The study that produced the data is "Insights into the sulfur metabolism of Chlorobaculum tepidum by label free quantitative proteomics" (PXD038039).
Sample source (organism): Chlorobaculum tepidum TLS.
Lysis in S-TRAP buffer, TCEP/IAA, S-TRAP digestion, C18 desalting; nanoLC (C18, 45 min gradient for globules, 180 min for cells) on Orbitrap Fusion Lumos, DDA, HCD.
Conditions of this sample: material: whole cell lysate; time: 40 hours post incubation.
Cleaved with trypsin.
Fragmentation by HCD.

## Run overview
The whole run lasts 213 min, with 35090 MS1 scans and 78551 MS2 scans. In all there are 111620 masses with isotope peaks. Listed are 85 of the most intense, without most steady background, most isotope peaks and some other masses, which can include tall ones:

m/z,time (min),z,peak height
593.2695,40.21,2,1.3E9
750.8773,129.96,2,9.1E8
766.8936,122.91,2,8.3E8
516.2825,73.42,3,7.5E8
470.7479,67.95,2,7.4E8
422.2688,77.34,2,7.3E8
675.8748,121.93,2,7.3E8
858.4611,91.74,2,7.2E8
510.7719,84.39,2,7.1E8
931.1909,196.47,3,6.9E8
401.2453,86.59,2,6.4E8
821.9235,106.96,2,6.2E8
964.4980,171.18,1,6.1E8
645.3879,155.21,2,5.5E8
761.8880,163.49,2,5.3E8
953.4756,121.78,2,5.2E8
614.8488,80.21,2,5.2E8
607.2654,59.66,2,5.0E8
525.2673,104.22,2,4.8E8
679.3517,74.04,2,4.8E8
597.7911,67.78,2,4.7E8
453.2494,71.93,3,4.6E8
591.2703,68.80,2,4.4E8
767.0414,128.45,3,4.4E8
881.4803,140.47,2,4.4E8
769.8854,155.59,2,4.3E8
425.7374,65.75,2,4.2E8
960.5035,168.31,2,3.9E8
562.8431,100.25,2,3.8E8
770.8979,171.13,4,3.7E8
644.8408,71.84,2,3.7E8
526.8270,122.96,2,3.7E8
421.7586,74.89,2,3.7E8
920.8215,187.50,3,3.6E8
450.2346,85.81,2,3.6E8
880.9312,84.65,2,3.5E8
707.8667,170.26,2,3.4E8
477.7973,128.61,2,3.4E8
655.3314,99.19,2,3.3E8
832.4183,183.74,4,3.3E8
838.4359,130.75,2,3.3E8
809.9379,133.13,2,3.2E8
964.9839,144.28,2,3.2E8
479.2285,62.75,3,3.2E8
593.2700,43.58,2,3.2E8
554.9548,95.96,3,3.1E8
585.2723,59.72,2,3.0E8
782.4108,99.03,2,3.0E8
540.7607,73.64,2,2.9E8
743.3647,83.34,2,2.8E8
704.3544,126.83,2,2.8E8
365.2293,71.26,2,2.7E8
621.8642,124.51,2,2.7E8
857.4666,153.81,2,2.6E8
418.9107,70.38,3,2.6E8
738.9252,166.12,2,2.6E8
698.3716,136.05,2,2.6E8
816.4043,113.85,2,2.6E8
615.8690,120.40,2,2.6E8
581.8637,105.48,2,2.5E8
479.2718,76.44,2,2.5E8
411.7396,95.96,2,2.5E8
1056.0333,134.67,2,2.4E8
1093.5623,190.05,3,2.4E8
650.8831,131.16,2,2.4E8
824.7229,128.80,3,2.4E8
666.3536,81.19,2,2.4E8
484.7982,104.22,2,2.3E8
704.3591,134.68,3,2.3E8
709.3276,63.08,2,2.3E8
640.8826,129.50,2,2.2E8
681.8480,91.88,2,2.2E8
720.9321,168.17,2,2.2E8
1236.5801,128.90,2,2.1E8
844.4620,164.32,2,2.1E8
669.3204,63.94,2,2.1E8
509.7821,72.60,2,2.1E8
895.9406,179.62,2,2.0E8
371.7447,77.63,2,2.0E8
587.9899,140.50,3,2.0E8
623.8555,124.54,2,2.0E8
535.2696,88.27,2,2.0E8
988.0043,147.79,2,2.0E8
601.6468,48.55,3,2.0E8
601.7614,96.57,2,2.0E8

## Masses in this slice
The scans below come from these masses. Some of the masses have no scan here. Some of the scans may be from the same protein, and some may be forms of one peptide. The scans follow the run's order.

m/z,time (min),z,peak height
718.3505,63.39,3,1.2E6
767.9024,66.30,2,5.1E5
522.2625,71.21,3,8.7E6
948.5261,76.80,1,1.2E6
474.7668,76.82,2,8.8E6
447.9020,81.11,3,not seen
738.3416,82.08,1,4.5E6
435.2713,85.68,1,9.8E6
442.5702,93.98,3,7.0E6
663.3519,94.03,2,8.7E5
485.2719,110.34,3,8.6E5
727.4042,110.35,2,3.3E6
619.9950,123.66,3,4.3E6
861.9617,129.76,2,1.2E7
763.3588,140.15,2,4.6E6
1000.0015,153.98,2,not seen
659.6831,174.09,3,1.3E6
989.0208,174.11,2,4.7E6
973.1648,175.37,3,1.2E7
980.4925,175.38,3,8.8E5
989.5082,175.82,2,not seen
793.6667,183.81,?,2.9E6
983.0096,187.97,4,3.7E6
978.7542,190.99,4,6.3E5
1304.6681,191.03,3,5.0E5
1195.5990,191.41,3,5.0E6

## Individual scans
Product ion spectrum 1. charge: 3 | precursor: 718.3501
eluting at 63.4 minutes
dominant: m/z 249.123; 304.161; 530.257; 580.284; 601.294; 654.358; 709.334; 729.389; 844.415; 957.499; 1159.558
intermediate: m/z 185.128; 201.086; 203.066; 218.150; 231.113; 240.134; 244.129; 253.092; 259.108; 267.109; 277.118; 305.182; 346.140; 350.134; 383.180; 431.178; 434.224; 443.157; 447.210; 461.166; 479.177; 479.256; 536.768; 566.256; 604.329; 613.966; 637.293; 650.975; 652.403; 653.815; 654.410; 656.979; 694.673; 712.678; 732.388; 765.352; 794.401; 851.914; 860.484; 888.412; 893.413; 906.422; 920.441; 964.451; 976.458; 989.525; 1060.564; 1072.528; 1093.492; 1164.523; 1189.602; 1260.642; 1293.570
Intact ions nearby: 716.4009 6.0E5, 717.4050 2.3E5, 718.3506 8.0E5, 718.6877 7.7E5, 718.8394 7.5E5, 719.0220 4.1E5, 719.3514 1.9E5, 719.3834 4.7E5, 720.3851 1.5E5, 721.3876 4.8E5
Best candidate: ALEHDAQQAEAEKQAVESAK
How sure: 90%
Protein: ABC-type export system, outer membrane channel protein (CT0554, Q8KEX8)
Interpreted peaks: 185.13 b2; 218.15 y2; 305.18 y3; 383.18 b7^2; 434.22 y4; 447.21 b8^2; 566.26 b5; 604.33 y6; 613.97 y17^3; 637.29 b6; 656.98 y18^3; 694.67 y19^3; 712.68 prec-17^3; 732.39 y7; 765.35 b7; 794.40 y15^2; 851.91 y16^2; 860.48 y8; 893.41 b8; 920.44 y17^2; 964.45 b9; 976.46 y18-17^2; 989.53 y9; 1060.56 y10; 1093.49 b10; 1164.52 b11; 1189.60 y11; 1260.64 y12; 1293.57 b12

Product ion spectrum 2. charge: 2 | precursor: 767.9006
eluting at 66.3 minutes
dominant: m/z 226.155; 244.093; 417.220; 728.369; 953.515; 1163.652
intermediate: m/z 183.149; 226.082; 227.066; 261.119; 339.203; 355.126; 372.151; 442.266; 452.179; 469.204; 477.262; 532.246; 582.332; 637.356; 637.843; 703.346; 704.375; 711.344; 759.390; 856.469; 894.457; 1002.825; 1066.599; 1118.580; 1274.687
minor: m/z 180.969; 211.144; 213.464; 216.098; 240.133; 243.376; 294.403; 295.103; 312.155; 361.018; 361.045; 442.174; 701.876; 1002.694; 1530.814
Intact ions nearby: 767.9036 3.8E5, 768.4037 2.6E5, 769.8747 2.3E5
Best candidate: DQQPLPKPVDGGQR
How sure: 99%
Protein: ABC-type export system, outer membrane channel protein (CT0554, Q8KEX8)
Interpreted peaks: 183.15 internal PL-28; 211.14 internal PL; 216.10 a2; 226.08 b2-18; 226.16 internal PK; 227.07 b2-17; 244.09 b2; 312.16 internal PVD; 339.20 internal QPL; 355.13 b3-17; 372.15 b3; 417.22 y4; 452.18 b4-17; 469.20 b4; 477.26 y9^2; 532.25 y5; 582.33 y11^2; 637.36 y12-18^2; 637.84 y12-17^2; 701.88 y13-17^2; 711.34 y7-17; 728.37 y7; 759.39 prec-17^2; 856.47 y8; 953.52 y9; 1066.60 y10; 1118.58 b10; 1163.65 y11; 1274.69 y12-17

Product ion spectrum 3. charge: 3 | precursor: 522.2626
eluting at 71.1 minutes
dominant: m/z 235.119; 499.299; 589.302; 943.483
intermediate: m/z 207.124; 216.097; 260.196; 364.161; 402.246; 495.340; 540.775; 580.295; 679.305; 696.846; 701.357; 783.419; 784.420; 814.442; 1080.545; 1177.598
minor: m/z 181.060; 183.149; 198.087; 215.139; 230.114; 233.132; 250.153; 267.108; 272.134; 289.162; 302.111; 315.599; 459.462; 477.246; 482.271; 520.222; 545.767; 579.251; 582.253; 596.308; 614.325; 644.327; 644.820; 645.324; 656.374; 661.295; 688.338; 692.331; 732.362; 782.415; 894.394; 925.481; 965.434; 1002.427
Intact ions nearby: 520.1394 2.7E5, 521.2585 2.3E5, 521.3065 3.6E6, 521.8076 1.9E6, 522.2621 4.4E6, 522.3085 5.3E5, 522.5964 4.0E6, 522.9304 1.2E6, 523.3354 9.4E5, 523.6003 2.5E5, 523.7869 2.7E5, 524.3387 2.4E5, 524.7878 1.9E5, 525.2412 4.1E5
Best candidate: TASQPHELSDPLNR
How sure: 99%
Protein: ABC-type export system, outer membrane channel protein (CT0554, Q8KEX8)
Interpreted peaks: 198.09 internal SQ-18; 207.12 internal PH-28; 216.10 internal SQ; 235.12 internal PH; 250.15 y4^2; 267.11 internal HE; 272.13 y2-17; 289.16 y2; 364.16 internal PHE; 402.25 y3; 477.25 internal PHEL; 482.27 y4-17; 499.30 y4; 540.78 y9^2; 580.30 y10-18^2; 589.30 y10^2; 614.33 y5; 644.33 y11-18^2; 644.82 y11-17^2; 645.32 y11-17^2 M+1; 679.31 internal PHELSD; 688.34 y12-17^2; 696.85 y12^2; 701.36 y6; 732.36 y13^2; 814.44 y7; 925.48 y8-18; 943.48 y8; 1080.55 y9; 1177.60 y10

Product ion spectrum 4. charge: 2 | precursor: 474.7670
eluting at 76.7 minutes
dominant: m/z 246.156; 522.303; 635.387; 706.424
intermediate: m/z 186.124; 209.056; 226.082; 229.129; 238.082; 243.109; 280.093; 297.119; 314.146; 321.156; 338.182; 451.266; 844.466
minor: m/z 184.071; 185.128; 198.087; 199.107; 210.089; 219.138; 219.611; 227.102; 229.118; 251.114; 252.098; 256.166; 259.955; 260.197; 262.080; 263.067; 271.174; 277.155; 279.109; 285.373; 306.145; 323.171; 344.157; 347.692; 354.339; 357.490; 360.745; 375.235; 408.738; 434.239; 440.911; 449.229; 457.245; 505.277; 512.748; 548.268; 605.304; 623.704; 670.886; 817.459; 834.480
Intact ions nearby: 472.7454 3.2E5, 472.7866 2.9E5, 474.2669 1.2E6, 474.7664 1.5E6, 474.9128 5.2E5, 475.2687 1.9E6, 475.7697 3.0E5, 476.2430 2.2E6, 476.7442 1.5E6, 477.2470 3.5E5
Best candidate: NQALALYR
How sure: 99%
Protein: ABC-type export system, outer membrane channel protein (CT0554, Q8KEX8)
Interpreted peaks: 185.13 internal AL; 226.08 b2-17; 243.11 b2; 256.17 internal ALA; 277.16 internal LY; 297.12 b3-17; 314.15 b3; 321.16 y2-17; 338.18 y2; 434.24 y3-17; 451.27 y3; 505.28 y4-17; 522.30 y4; 635.39 y5; 706.42 y6; 817.46 y7-17; 834.48 y7

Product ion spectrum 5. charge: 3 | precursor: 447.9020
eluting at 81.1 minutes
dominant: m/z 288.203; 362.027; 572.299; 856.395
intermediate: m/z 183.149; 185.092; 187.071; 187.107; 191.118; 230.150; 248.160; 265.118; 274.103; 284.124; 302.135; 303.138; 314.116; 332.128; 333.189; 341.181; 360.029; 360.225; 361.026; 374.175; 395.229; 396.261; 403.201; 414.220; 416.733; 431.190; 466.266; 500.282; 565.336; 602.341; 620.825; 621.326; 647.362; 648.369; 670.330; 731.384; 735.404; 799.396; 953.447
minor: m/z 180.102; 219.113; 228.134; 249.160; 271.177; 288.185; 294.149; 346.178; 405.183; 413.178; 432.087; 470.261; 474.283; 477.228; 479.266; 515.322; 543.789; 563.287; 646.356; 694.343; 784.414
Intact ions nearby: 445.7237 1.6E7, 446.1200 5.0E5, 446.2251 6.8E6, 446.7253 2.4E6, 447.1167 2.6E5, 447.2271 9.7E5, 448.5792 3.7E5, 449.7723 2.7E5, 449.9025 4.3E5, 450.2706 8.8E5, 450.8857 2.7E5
Best candidate: TPGEW[Oxidation]VRPDLR
How sure: 70%
Protein: ABC-type export system, outer membrane channel protein (CT0554, Q8KEX8), if the peptide is right
Interpreted peaks: 228.13 a3; 271.18 y2-17; 284.12 internal PGE; 288.20 y2; 414.22 y10^3; 431.19 internal EW[Oxidation]V; 470.26 y7-18^2; 479.27 y7^2; 500.28 y4; 543.79 y8^2; 563.29 y9-18^2; 572.30 y9^2; 620.83 y10^2; 621.33 y10^2 M+1

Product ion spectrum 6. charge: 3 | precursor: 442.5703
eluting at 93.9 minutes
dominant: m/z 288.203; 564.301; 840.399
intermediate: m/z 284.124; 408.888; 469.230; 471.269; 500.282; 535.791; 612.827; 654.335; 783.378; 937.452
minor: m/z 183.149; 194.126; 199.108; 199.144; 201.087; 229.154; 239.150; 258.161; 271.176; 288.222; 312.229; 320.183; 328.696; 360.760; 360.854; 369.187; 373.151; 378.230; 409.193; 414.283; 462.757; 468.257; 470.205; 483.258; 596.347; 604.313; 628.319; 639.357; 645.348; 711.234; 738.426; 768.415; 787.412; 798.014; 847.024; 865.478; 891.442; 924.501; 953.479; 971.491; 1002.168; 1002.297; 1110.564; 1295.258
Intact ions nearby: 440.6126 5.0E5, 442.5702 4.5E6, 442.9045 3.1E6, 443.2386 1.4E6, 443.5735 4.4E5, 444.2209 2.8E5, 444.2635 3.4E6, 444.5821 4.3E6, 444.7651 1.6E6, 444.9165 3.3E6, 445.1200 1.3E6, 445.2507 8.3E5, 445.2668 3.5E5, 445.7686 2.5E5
Best candidate: TPGEWVRPDLR
How sure: 99%
Protein: ABC-type export system, outer membrane channel protein (CT0554, Q8KEX8)
Interpreted peaks: 199.11 b2; 271.18 y2-17; 284.12 internal PGE; 288.20 y2; 320.18 y5-17^2; 328.70 y5^2; 369.19 internal RPD; 373.15 internal GEW; 378.23 y6^2; 408.89 y10^3; 462.76 y7-17^2; 468.26 internal VRPD; 470.21 internal PGEW; 471.27 y7^2; 483.26 y4-17; 500.28 y4; 535.79 y8^2; 564.30 y9^2; 604.31 y10-17^2; 612.83 y10^2; 639.36 y5-17; 738.43 y6-17; 924.50 y7-17; 1110.56 y9-17

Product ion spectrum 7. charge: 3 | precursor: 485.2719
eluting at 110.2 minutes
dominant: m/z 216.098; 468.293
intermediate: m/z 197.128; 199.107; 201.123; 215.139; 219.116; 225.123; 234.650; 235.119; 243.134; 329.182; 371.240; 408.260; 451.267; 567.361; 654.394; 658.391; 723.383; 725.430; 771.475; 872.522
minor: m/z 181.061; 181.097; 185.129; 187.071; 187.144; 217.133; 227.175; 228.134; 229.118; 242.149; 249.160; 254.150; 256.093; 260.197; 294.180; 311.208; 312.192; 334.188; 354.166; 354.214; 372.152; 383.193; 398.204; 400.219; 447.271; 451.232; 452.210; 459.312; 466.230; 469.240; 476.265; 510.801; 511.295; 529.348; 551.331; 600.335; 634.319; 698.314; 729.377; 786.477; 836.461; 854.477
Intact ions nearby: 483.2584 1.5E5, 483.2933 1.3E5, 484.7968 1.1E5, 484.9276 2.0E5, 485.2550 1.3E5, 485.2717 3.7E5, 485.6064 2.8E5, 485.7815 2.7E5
Best candidate: SQIASLEASVPPVR
How sure: 99%
Protein: ABC-type export system, outer membrane channel protein (CT0554, Q8KEX8)
Interpreted peaks: 185.13 internal IA; 197.13 internal VP; 201.12 internal SL; 215.14 internal LE-28; 216.10 b2; 225.12 internal LE-18; 234.65 y4^2; 242.15 internal QI; 243.13 internal LE; 294.18 internal VPP; 329.18 b3; 354.21 y3-17; 371.24 y3; 383.19 b4-17; 400.22 b4; 451.27 y4-17; 468.29 y4; 469.24 b5-18; 567.36 y5; 600.34 b6; 654.39 y6; 725.43 y7; 729.38 b7; 836.46 y8-18; 854.48 y8

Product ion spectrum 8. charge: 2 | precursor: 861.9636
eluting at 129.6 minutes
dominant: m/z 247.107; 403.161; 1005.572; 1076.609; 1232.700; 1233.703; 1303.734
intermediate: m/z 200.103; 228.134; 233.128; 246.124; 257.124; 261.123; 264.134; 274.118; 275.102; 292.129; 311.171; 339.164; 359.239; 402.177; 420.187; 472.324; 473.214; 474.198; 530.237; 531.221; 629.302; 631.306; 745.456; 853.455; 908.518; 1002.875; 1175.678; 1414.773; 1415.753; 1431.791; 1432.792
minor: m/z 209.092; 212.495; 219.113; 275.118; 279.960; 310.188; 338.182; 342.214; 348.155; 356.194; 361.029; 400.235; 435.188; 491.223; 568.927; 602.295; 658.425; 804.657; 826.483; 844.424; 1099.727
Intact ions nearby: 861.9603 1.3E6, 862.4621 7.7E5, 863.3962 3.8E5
Best candidate: QYQAGVAPYSSVLALR
How sure: 99%
Protein: ABC-type export system, outer membrane channel protein (CT0554, Q8KEX8)
Interpreted peaks: 200.10 internal QA; 228.13 internal AGV; 233.13 internal PY-28; 257.12 internal QAG; 261.12 internal PY; 264.13 a2; 274.12 b2-18; 275.10 b2-17; 292.13 b2; 342.21 y3-17; 348.16 internal PYS; 356.19 internal QAGV; 359.24 y3; 402.18 b3-18; 403.16 b3-17; 420.19 b3; 435.19 internal PYSS; 472.32 y4; 473.21 b4-18; 474.20 b4-17; 491.22 b4; 530.24 b5-18; 531.22 b5-17; 629.30 b6-18; 658.43 y6; 745.46 y7; 853.46 prec-17^2; 908.52 y8; 1005.57 y9; 1076.61 y10; 1175.68 y11; 1232.70 y12; 1233.70 y12 M+1; 1303.73 y13; 1414.77 y14-17; 1431.79 y14; 1432.79 y14 M+1

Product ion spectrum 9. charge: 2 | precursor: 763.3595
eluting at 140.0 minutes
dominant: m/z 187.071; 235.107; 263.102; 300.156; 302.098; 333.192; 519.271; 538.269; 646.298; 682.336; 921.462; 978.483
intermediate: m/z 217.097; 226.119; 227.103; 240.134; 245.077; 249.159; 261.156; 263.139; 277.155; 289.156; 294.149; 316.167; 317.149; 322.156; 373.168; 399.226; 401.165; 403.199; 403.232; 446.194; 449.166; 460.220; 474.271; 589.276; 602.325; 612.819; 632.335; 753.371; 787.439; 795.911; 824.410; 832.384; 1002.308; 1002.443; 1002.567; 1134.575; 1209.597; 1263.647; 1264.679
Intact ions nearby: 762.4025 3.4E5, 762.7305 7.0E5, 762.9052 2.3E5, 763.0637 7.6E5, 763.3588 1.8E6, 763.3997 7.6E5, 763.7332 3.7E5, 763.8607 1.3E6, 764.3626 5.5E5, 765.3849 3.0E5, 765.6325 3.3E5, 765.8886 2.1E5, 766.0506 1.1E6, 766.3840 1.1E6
Best candidate: FDEGVGPAAYWWK
How sure: 99%
Protein: ABC-type export system, outer membrane channel protein (CT0554, Q8KEX8)
Interpreted peaks: 226.12 internal GPA; 235.11 a2; 240.13 internal PAA; 263.10 b2; 302.10 internal DEG; 316.17 y2-17; 333.19 y2; 401.17 internal DEGV; 403.20 internal PAAY; 449.17 b4; 519.27 y3; 589.28 internal PAAYW; 682.34 y4; 753.37 y5; 824.41 y6; 921.46 y7; 978.48 y8; 1134.58 y10

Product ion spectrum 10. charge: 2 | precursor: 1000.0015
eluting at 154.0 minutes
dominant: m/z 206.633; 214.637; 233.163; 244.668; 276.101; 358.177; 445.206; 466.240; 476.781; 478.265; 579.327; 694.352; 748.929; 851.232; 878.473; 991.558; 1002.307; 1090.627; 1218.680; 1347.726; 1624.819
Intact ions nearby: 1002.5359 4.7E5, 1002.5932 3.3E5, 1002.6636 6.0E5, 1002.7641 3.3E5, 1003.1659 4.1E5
Best candidate: AGM[Oxidation]VNYEQVILADIQYR
How sure: 99%
Protein: ABC-type export system, outer membrane channel protein (CT0554, Q8KEX8)
Interpreted peaks: 276.10 b3; 466.24 y3; 579.33 y4; 694.35 y5; 878.47 y7; 991.56 y8; 1090.63 y9; 1218.68 y10; 1347.73 y11; 1624.82 y13

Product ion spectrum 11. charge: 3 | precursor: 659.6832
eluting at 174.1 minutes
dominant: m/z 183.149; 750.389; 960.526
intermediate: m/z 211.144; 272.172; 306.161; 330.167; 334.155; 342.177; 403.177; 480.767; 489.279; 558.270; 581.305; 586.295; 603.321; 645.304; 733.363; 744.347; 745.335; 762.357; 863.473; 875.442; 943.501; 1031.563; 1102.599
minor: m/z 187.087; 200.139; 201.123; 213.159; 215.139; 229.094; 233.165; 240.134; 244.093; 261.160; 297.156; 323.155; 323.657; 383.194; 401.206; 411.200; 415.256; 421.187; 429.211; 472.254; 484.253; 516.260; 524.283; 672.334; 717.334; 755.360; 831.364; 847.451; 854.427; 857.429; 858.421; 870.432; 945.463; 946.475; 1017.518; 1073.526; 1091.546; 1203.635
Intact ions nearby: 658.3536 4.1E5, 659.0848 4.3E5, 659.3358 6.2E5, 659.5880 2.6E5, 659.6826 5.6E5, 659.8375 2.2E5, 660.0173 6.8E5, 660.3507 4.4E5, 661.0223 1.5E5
Best candidate: FWSIGGNIAAPIFNGGSLR
How sure: 99%
Protein: ABC-type export system, outer membrane channel protein (CT0554, Q8KEX8)
Interpreted peaks: 183.15 internal PI-28; 201.12 internal SI; 211.14 internal PI; 229.09 internal GGN; 233.17 internal IF-28; 240.13 internal AAP; 261.16 internal IF; 306.16 a2; 334.16 b2; 342.18 internal IGGN; 403.18 b3-18; 421.19 b3; 472.25 y5-17; 480.77 y9^2; 489.28 y5; 516.26 b4-18; 586.30 y6-17; 603.32 y6; 733.36 y7-17; 744.35 b7-18; 745.34 b7-17; 750.39 y7; 762.36 b7; 847.45 a8; 857.43 b8-18; 858.42 b8-17; 863.47 y8; 875.44 b8; 943.50 y9-17; 946.48 b9; 960.53 y9; 1017.52 b10; 1031.56 y10; 1102.60 y11

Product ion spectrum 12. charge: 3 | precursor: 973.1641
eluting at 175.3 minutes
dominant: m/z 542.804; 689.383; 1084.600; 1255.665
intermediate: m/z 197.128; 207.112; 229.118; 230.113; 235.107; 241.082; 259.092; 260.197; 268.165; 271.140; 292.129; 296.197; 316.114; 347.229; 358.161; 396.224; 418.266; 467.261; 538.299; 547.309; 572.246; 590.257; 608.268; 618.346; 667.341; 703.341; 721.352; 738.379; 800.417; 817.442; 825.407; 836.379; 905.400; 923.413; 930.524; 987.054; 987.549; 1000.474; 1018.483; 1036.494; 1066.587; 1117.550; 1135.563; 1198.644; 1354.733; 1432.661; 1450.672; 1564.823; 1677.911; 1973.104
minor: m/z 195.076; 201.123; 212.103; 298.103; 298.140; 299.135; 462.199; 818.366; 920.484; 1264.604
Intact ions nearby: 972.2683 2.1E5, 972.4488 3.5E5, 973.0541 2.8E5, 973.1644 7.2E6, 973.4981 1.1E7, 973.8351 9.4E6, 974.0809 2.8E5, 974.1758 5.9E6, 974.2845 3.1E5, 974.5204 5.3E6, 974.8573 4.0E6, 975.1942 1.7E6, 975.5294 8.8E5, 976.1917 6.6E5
Best candidate: SFGSTQIDSIVEEGLVGNPGLQAAEASLK
How sure: 99%
Protein: ABC-type export system, outer membrane channel protein (CT0554, Q8KEX8)
Interpreted peaks: 201.12 y4-17^2; 207.11 a2; 212.10 internal NP; 229.12 internal ID; 230.11 internal TQ; 235.11 b2; 241.08 internal EE-18; 259.09 internal EE; 260.20 y2; 268.17 internal PGL; 271.14 internal VGN; 292.13 b3; 298.10 internal EEG-18; 316.11 internal EEG; 347.23 y3; 358.16 internal VEE; 396.22 internal PGLQ; 418.27 y4; 462.20 b5-18; 467.26 internal PGLQA; 538.30 internal PGLQAA; 542.80 y11^2; 547.31 y5; 590.26 b6-18; 608.27 b6; 618.35 y6; 689.38 y7; 703.34 b7-18; 721.35 b7; 800.42 y8-17; 817.44 y8; 818.37 b8-18; 836.38 b8; 905.40 b9-18; 923.41 b9; 930.52 y9; 987.55 y10; 1018.48 b10-18; 1036.49 b10; 1066.59 y11-18; 1084.60 y11; 1117.55 b11-18; 1135.56 b11; 1198.64 y12; 1255.67 y13; 1264.60 b12; 1354.73 y14; 1432.66 b14-18; 1450.67 b14

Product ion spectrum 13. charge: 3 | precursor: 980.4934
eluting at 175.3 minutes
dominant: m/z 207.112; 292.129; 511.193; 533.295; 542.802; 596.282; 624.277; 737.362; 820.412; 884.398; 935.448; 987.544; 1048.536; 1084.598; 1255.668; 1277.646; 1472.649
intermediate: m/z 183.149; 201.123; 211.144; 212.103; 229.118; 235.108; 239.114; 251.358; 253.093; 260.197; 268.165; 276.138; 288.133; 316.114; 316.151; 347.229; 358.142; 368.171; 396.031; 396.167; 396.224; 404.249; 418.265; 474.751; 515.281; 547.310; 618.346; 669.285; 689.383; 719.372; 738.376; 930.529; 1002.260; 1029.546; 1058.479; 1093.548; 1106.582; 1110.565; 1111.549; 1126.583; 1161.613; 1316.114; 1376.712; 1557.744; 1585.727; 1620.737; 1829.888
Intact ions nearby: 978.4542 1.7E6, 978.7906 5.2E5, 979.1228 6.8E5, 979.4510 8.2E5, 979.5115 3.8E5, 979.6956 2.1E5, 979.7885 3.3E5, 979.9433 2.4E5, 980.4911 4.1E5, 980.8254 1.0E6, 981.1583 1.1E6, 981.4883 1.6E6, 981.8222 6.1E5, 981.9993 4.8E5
Against scan 12, this peptide measures about 21.99 Da heavier. Shared peaks include that scan's y5, y6, y7, y9, y10, y11, y11^2 and y13. Shifted by that mass: scan 12's b10 to 1058.48, b14 to 1472.65.
Best candidate: SFGSTQIDSIVEEGLVGNPGLQAAEASLK plus a sodium ion in place of a proton (+21.982 Da), site not determined
How sure: 90%
Protein: ABC-type export system, outer membrane channel protein (CT0554, Q8KEX8)
Interpreted peaks: 201.12 y4-17^2; 207.11 a2; 235.11 b2; 260.20 y2; 268.17 internal PGL; 292.13 b3; 316.11 internal EEG; 347.23 y3; 396.22 internal PGLQ; 418.27 y4; 542.80 y11^2; 547.31 y5; 618.35 y6; 689.38 y7; 930.53 y9; 987.54 y10; 1058.48 b10; 1084.60 y11; 1255.67 y13; 1472.65 b14; 1557.74 a15; 1585.73 b15

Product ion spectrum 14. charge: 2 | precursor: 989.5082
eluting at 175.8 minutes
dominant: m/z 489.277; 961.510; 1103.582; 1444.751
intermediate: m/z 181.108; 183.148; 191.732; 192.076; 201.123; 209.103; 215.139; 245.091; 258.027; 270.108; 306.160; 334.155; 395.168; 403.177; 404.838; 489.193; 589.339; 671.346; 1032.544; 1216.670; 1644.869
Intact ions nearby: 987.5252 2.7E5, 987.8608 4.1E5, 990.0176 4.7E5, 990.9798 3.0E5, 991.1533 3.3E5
Against scan 11, the neutral mass is about 0.97 Da heavier. Recurring here: that scan's b2 and y5. Moved by the same mass: that scan's y9 to 961.51, y10 to 1032.54, y11 to 1103.58.
Best candidate: FWSIGGNIAAPIFN[Deamidated]GGSLR
How sure: 90%
Protein: ABC-type export system, outer membrane channel protein (CT0554, Q8KEX8)
Interpreted peaks: 201.12 internal SI; 306.16 a2; 334.16 b2; 403.18 b3-18; 489.28 y5; 961.51 y9; 1032.54 y10; 1103.58 y11; 1216.67 y12; 1444.75 y15; 1644.87 y17

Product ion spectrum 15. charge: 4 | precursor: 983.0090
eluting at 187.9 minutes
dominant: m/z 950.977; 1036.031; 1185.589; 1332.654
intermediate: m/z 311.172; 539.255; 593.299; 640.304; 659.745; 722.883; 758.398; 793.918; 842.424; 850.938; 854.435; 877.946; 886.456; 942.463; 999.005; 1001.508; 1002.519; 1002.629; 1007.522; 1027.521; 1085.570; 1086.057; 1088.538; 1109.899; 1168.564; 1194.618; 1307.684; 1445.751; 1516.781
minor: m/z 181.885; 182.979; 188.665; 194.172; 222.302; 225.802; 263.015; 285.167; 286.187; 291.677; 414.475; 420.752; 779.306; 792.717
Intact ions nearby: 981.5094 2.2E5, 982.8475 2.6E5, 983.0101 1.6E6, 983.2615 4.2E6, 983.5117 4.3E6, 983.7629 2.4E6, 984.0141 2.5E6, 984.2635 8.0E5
Best candidate: QRPDILAAEAELHAANAEIGVATAALFPSFTLTGSYGR
How sure: 99%
Protein: ABC-type export system, outer membrane channel protein (CT0554, Q8KEX8)
Interpreted peaks: 285.17 b2; 539.26 y5; 593.30 y11^2; 640.30 y6; 722.88 b13^2; 758.40 b14^2; 793.92 b15^2; 842.42 b16-17^2; 850.94 b16^2; 854.44 y8; 877.95 b17-17^2; 886.46 b17^2; 942.46 b18-17^2; 950.98 b18^2; 999.01 b19-17^2; 1001.51 y9; 1002.52 y9 M+1; 1007.52 b19^2; 1027.52 b20-17^2; 1036.03 b20^2; 1085.57 b21^2; 1088.54 y10; 1168.56 y11-17; 1185.59 y11; 1194.62 b11; 1307.68 b12; 1332.65 y12; 1445.75 y13; 1516.78 y14

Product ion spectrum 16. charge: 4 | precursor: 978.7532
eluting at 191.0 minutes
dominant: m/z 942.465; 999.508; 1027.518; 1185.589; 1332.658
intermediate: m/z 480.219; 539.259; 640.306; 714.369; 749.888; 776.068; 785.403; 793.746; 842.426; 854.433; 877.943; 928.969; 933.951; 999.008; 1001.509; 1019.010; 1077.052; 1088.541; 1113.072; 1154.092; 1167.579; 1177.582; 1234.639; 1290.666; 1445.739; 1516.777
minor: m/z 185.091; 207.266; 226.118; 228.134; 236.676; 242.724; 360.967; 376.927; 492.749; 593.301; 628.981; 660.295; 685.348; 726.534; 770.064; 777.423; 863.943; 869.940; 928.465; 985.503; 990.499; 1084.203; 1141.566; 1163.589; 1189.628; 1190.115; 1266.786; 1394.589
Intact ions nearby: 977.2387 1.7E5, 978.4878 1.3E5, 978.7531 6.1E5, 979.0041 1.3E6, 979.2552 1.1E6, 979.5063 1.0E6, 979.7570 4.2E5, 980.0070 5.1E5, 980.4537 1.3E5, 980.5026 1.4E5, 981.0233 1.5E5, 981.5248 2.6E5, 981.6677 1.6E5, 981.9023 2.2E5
Against scan 15, the neutral mass is about 17.02 Da lighter. The peaks in common include scan 15's y6, y8, y9, y10, y11, y12, y13 and y14. Shifted by that mass, divided by the ion's charge: scan 15's b11 to 1177.58, b12 to 1290.67, b13^2 to 714.37, b14^2 to 749.89, b15^2 to 785.40.
Best candidate: [Gln->pyro-Glu]-QRPDILAAEAELHAANAEIGVATAALFPSFTLTGSYGR
How sure: 99%
Protein: ABC-type export system, outer membrane channel protein (CT0554, Q8KEX8)
Interpreted peaks: 185.09 internal PS; 228.13 internal GVA; 480.22 b4; 539.26 y5; 593.30 b5; 640.31 y6; 685.35 b20^3; 714.37 b13^2; 749.89 b14^2; 777.42 b7; 785.40 b15^2; 842.43 b16^2; 854.43 y8; 877.94 b17^2; 933.95 b18-17^2; 942.47 b18^2; 990.50 b19-17^2; 999.01 b19^2; 999.51 b19^2 M+1; 1001.51 y9; 1019.01 b20-17^2; 1027.52 b20^2; 1077.05 b21^2; 1088.54 y10; 1154.09 b23-18^2; 1163.59 y23-17^2; 1167.58 y11-18; 1177.58 b11; 1185.59 y11; 1290.67 b12; 1332.66 y12; 1445.74 y13; 1516.78 y14

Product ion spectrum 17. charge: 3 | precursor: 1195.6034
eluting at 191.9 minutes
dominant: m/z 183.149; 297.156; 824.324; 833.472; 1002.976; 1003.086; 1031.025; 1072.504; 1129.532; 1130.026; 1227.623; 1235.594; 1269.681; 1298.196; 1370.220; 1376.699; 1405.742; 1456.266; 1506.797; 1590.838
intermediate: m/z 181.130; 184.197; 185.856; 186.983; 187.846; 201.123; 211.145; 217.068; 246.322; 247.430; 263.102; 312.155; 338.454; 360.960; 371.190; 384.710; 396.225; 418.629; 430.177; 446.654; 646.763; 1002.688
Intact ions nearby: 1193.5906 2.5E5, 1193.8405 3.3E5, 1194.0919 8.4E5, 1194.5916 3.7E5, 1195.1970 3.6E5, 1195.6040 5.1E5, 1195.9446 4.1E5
Best candidate: ETSSPATTAGSGAIVNLSTLSASVSYALDLFGGQRR
How sure: 60%
Protein: ABC-type export system, outer membrane channel protein (CT0554, Q8KEX8), if the peptide is right
Interpreted peaks: 371.19 internal PATT; 833.47 y7; 1269.68 y24^2; 1298.20 y25^2; 1370.22 y27^2; 1405.74 y28^2; 1456.27 y29^2; 1506.80 y30^2; 1590.84 y32^2

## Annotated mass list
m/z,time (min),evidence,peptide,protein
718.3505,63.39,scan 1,ALEHDAQQAEAEKQAVESAK,"ABC-type export system, outer membrane channel protein (Q8KEX8)"
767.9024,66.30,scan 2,DQQPLPKPVDGGQR,"ABC-type export system, outer membrane channel protein (Q8KEX8)"
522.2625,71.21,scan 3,TASQPHELSDPLNR,"ABC-type export system, outer membrane channel protein (Q8KEX8)"
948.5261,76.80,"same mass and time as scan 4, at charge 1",NQALALYR,"ABC-type export system, outer membrane channel protein (Q8KEX8)"
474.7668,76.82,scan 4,NQALALYR,"ABC-type export system, outer membrane channel protein (Q8KEX8)"
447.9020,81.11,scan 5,TPGEW[Oxidation]VRPDLR (uncertain),"ABC-type export system, outer membrane channel protein (Q8KEX8), if the peptide is right"
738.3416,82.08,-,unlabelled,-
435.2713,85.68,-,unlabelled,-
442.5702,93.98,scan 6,TPGEWVRPDLR,"ABC-type export system, outer membrane channel protein (Q8KEX8)"
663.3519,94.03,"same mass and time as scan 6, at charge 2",TPGEWVRPDLR,"ABC-type export system, outer membrane channel protein (Q8KEX8)"
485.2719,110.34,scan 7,SQIASLEASVPPVR,"ABC-type export system, outer membrane channel protein (Q8KEX8)"
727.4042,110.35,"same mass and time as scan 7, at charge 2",SQIASLEASVPPVR,"ABC-type export system, outer membrane channel protein (Q8KEX8)"
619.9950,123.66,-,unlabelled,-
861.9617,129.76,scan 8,QYQAGVAPYSSVLALR,"ABC-type export system, outer membrane channel protein (Q8KEX8)"
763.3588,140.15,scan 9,FDEGVGPAAYWWK,"ABC-type export system, outer membrane channel protein (Q8KEX8)"
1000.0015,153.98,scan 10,AGM[Oxidation]VNYEQVILADIQYR,"ABC-type export system, outer membrane channel protein (Q8KEX8)"
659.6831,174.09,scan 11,FWSIGGNIAAPIFNGGSLR,"ABC-type export system, outer membrane channel protein (Q8KEX8)"
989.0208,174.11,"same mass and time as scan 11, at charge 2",FWSIGGNIAAPIFNGGSLR,"ABC-type export system, outer membrane channel protein (Q8KEX8)"
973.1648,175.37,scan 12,SFGSTQIDSIVEEGLVGNPGLQAAEASLK,"ABC-type export system, outer membrane channel protein (Q8KEX8)"
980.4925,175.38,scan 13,SFGSTQIDSIVEEGLVGNPGLQAAEASLK with a sodium ion in place of a proton (+21.982 Da) (unlocalised),"ABC-type export system, outer membrane channel protein (Q8KEX8)"
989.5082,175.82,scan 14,FWSIGGNIAAPIFN[Deamidated]GGSLR,"ABC-type export system, outer membrane channel protein (Q8KEX8)"
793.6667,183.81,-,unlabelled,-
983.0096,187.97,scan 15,QRPDILAAEAELHAANAEIGVATAALFPSFTLTGSYGR,"ABC-type export system, outer membrane channel protein (Q8KEX8)"
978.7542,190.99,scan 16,[Gln->pyro-Glu]-QRPDILAAEAELHAANAEIGVATAALFPSFTLTGSYGR,"ABC-type export system, outer membrane channel protein (Q8KEX8)"
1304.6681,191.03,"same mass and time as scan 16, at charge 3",[Gln->pyro-Glu]-QRPDILAAEAELHAANAEIGVATAALFPSFTLTGSYGR,"ABC-type export system, outer membrane channel protein (Q8KEX8)"
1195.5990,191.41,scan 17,ETSSPATTAGSGAIVNLSTLSASVSYALDLFGGQRR (uncertain),"ABC-type export system, outer membrane channel protein (Q8KEX8), if the peptide is right"

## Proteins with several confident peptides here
- Scans 1, 2, 3, 4, 6, 7, 8, 9, 10, 11, 12, 13, 14, 15 and 16: 12 peptides of ABC-type export system, outer membrane channel protein (CT0554, Q8KEX8). These scans cover residues 55-110, 232-261, 278-288, 309-379, 390-397, 413-432 and 444-460 of its 500 residues. Scans 5 and 17 may belong here too.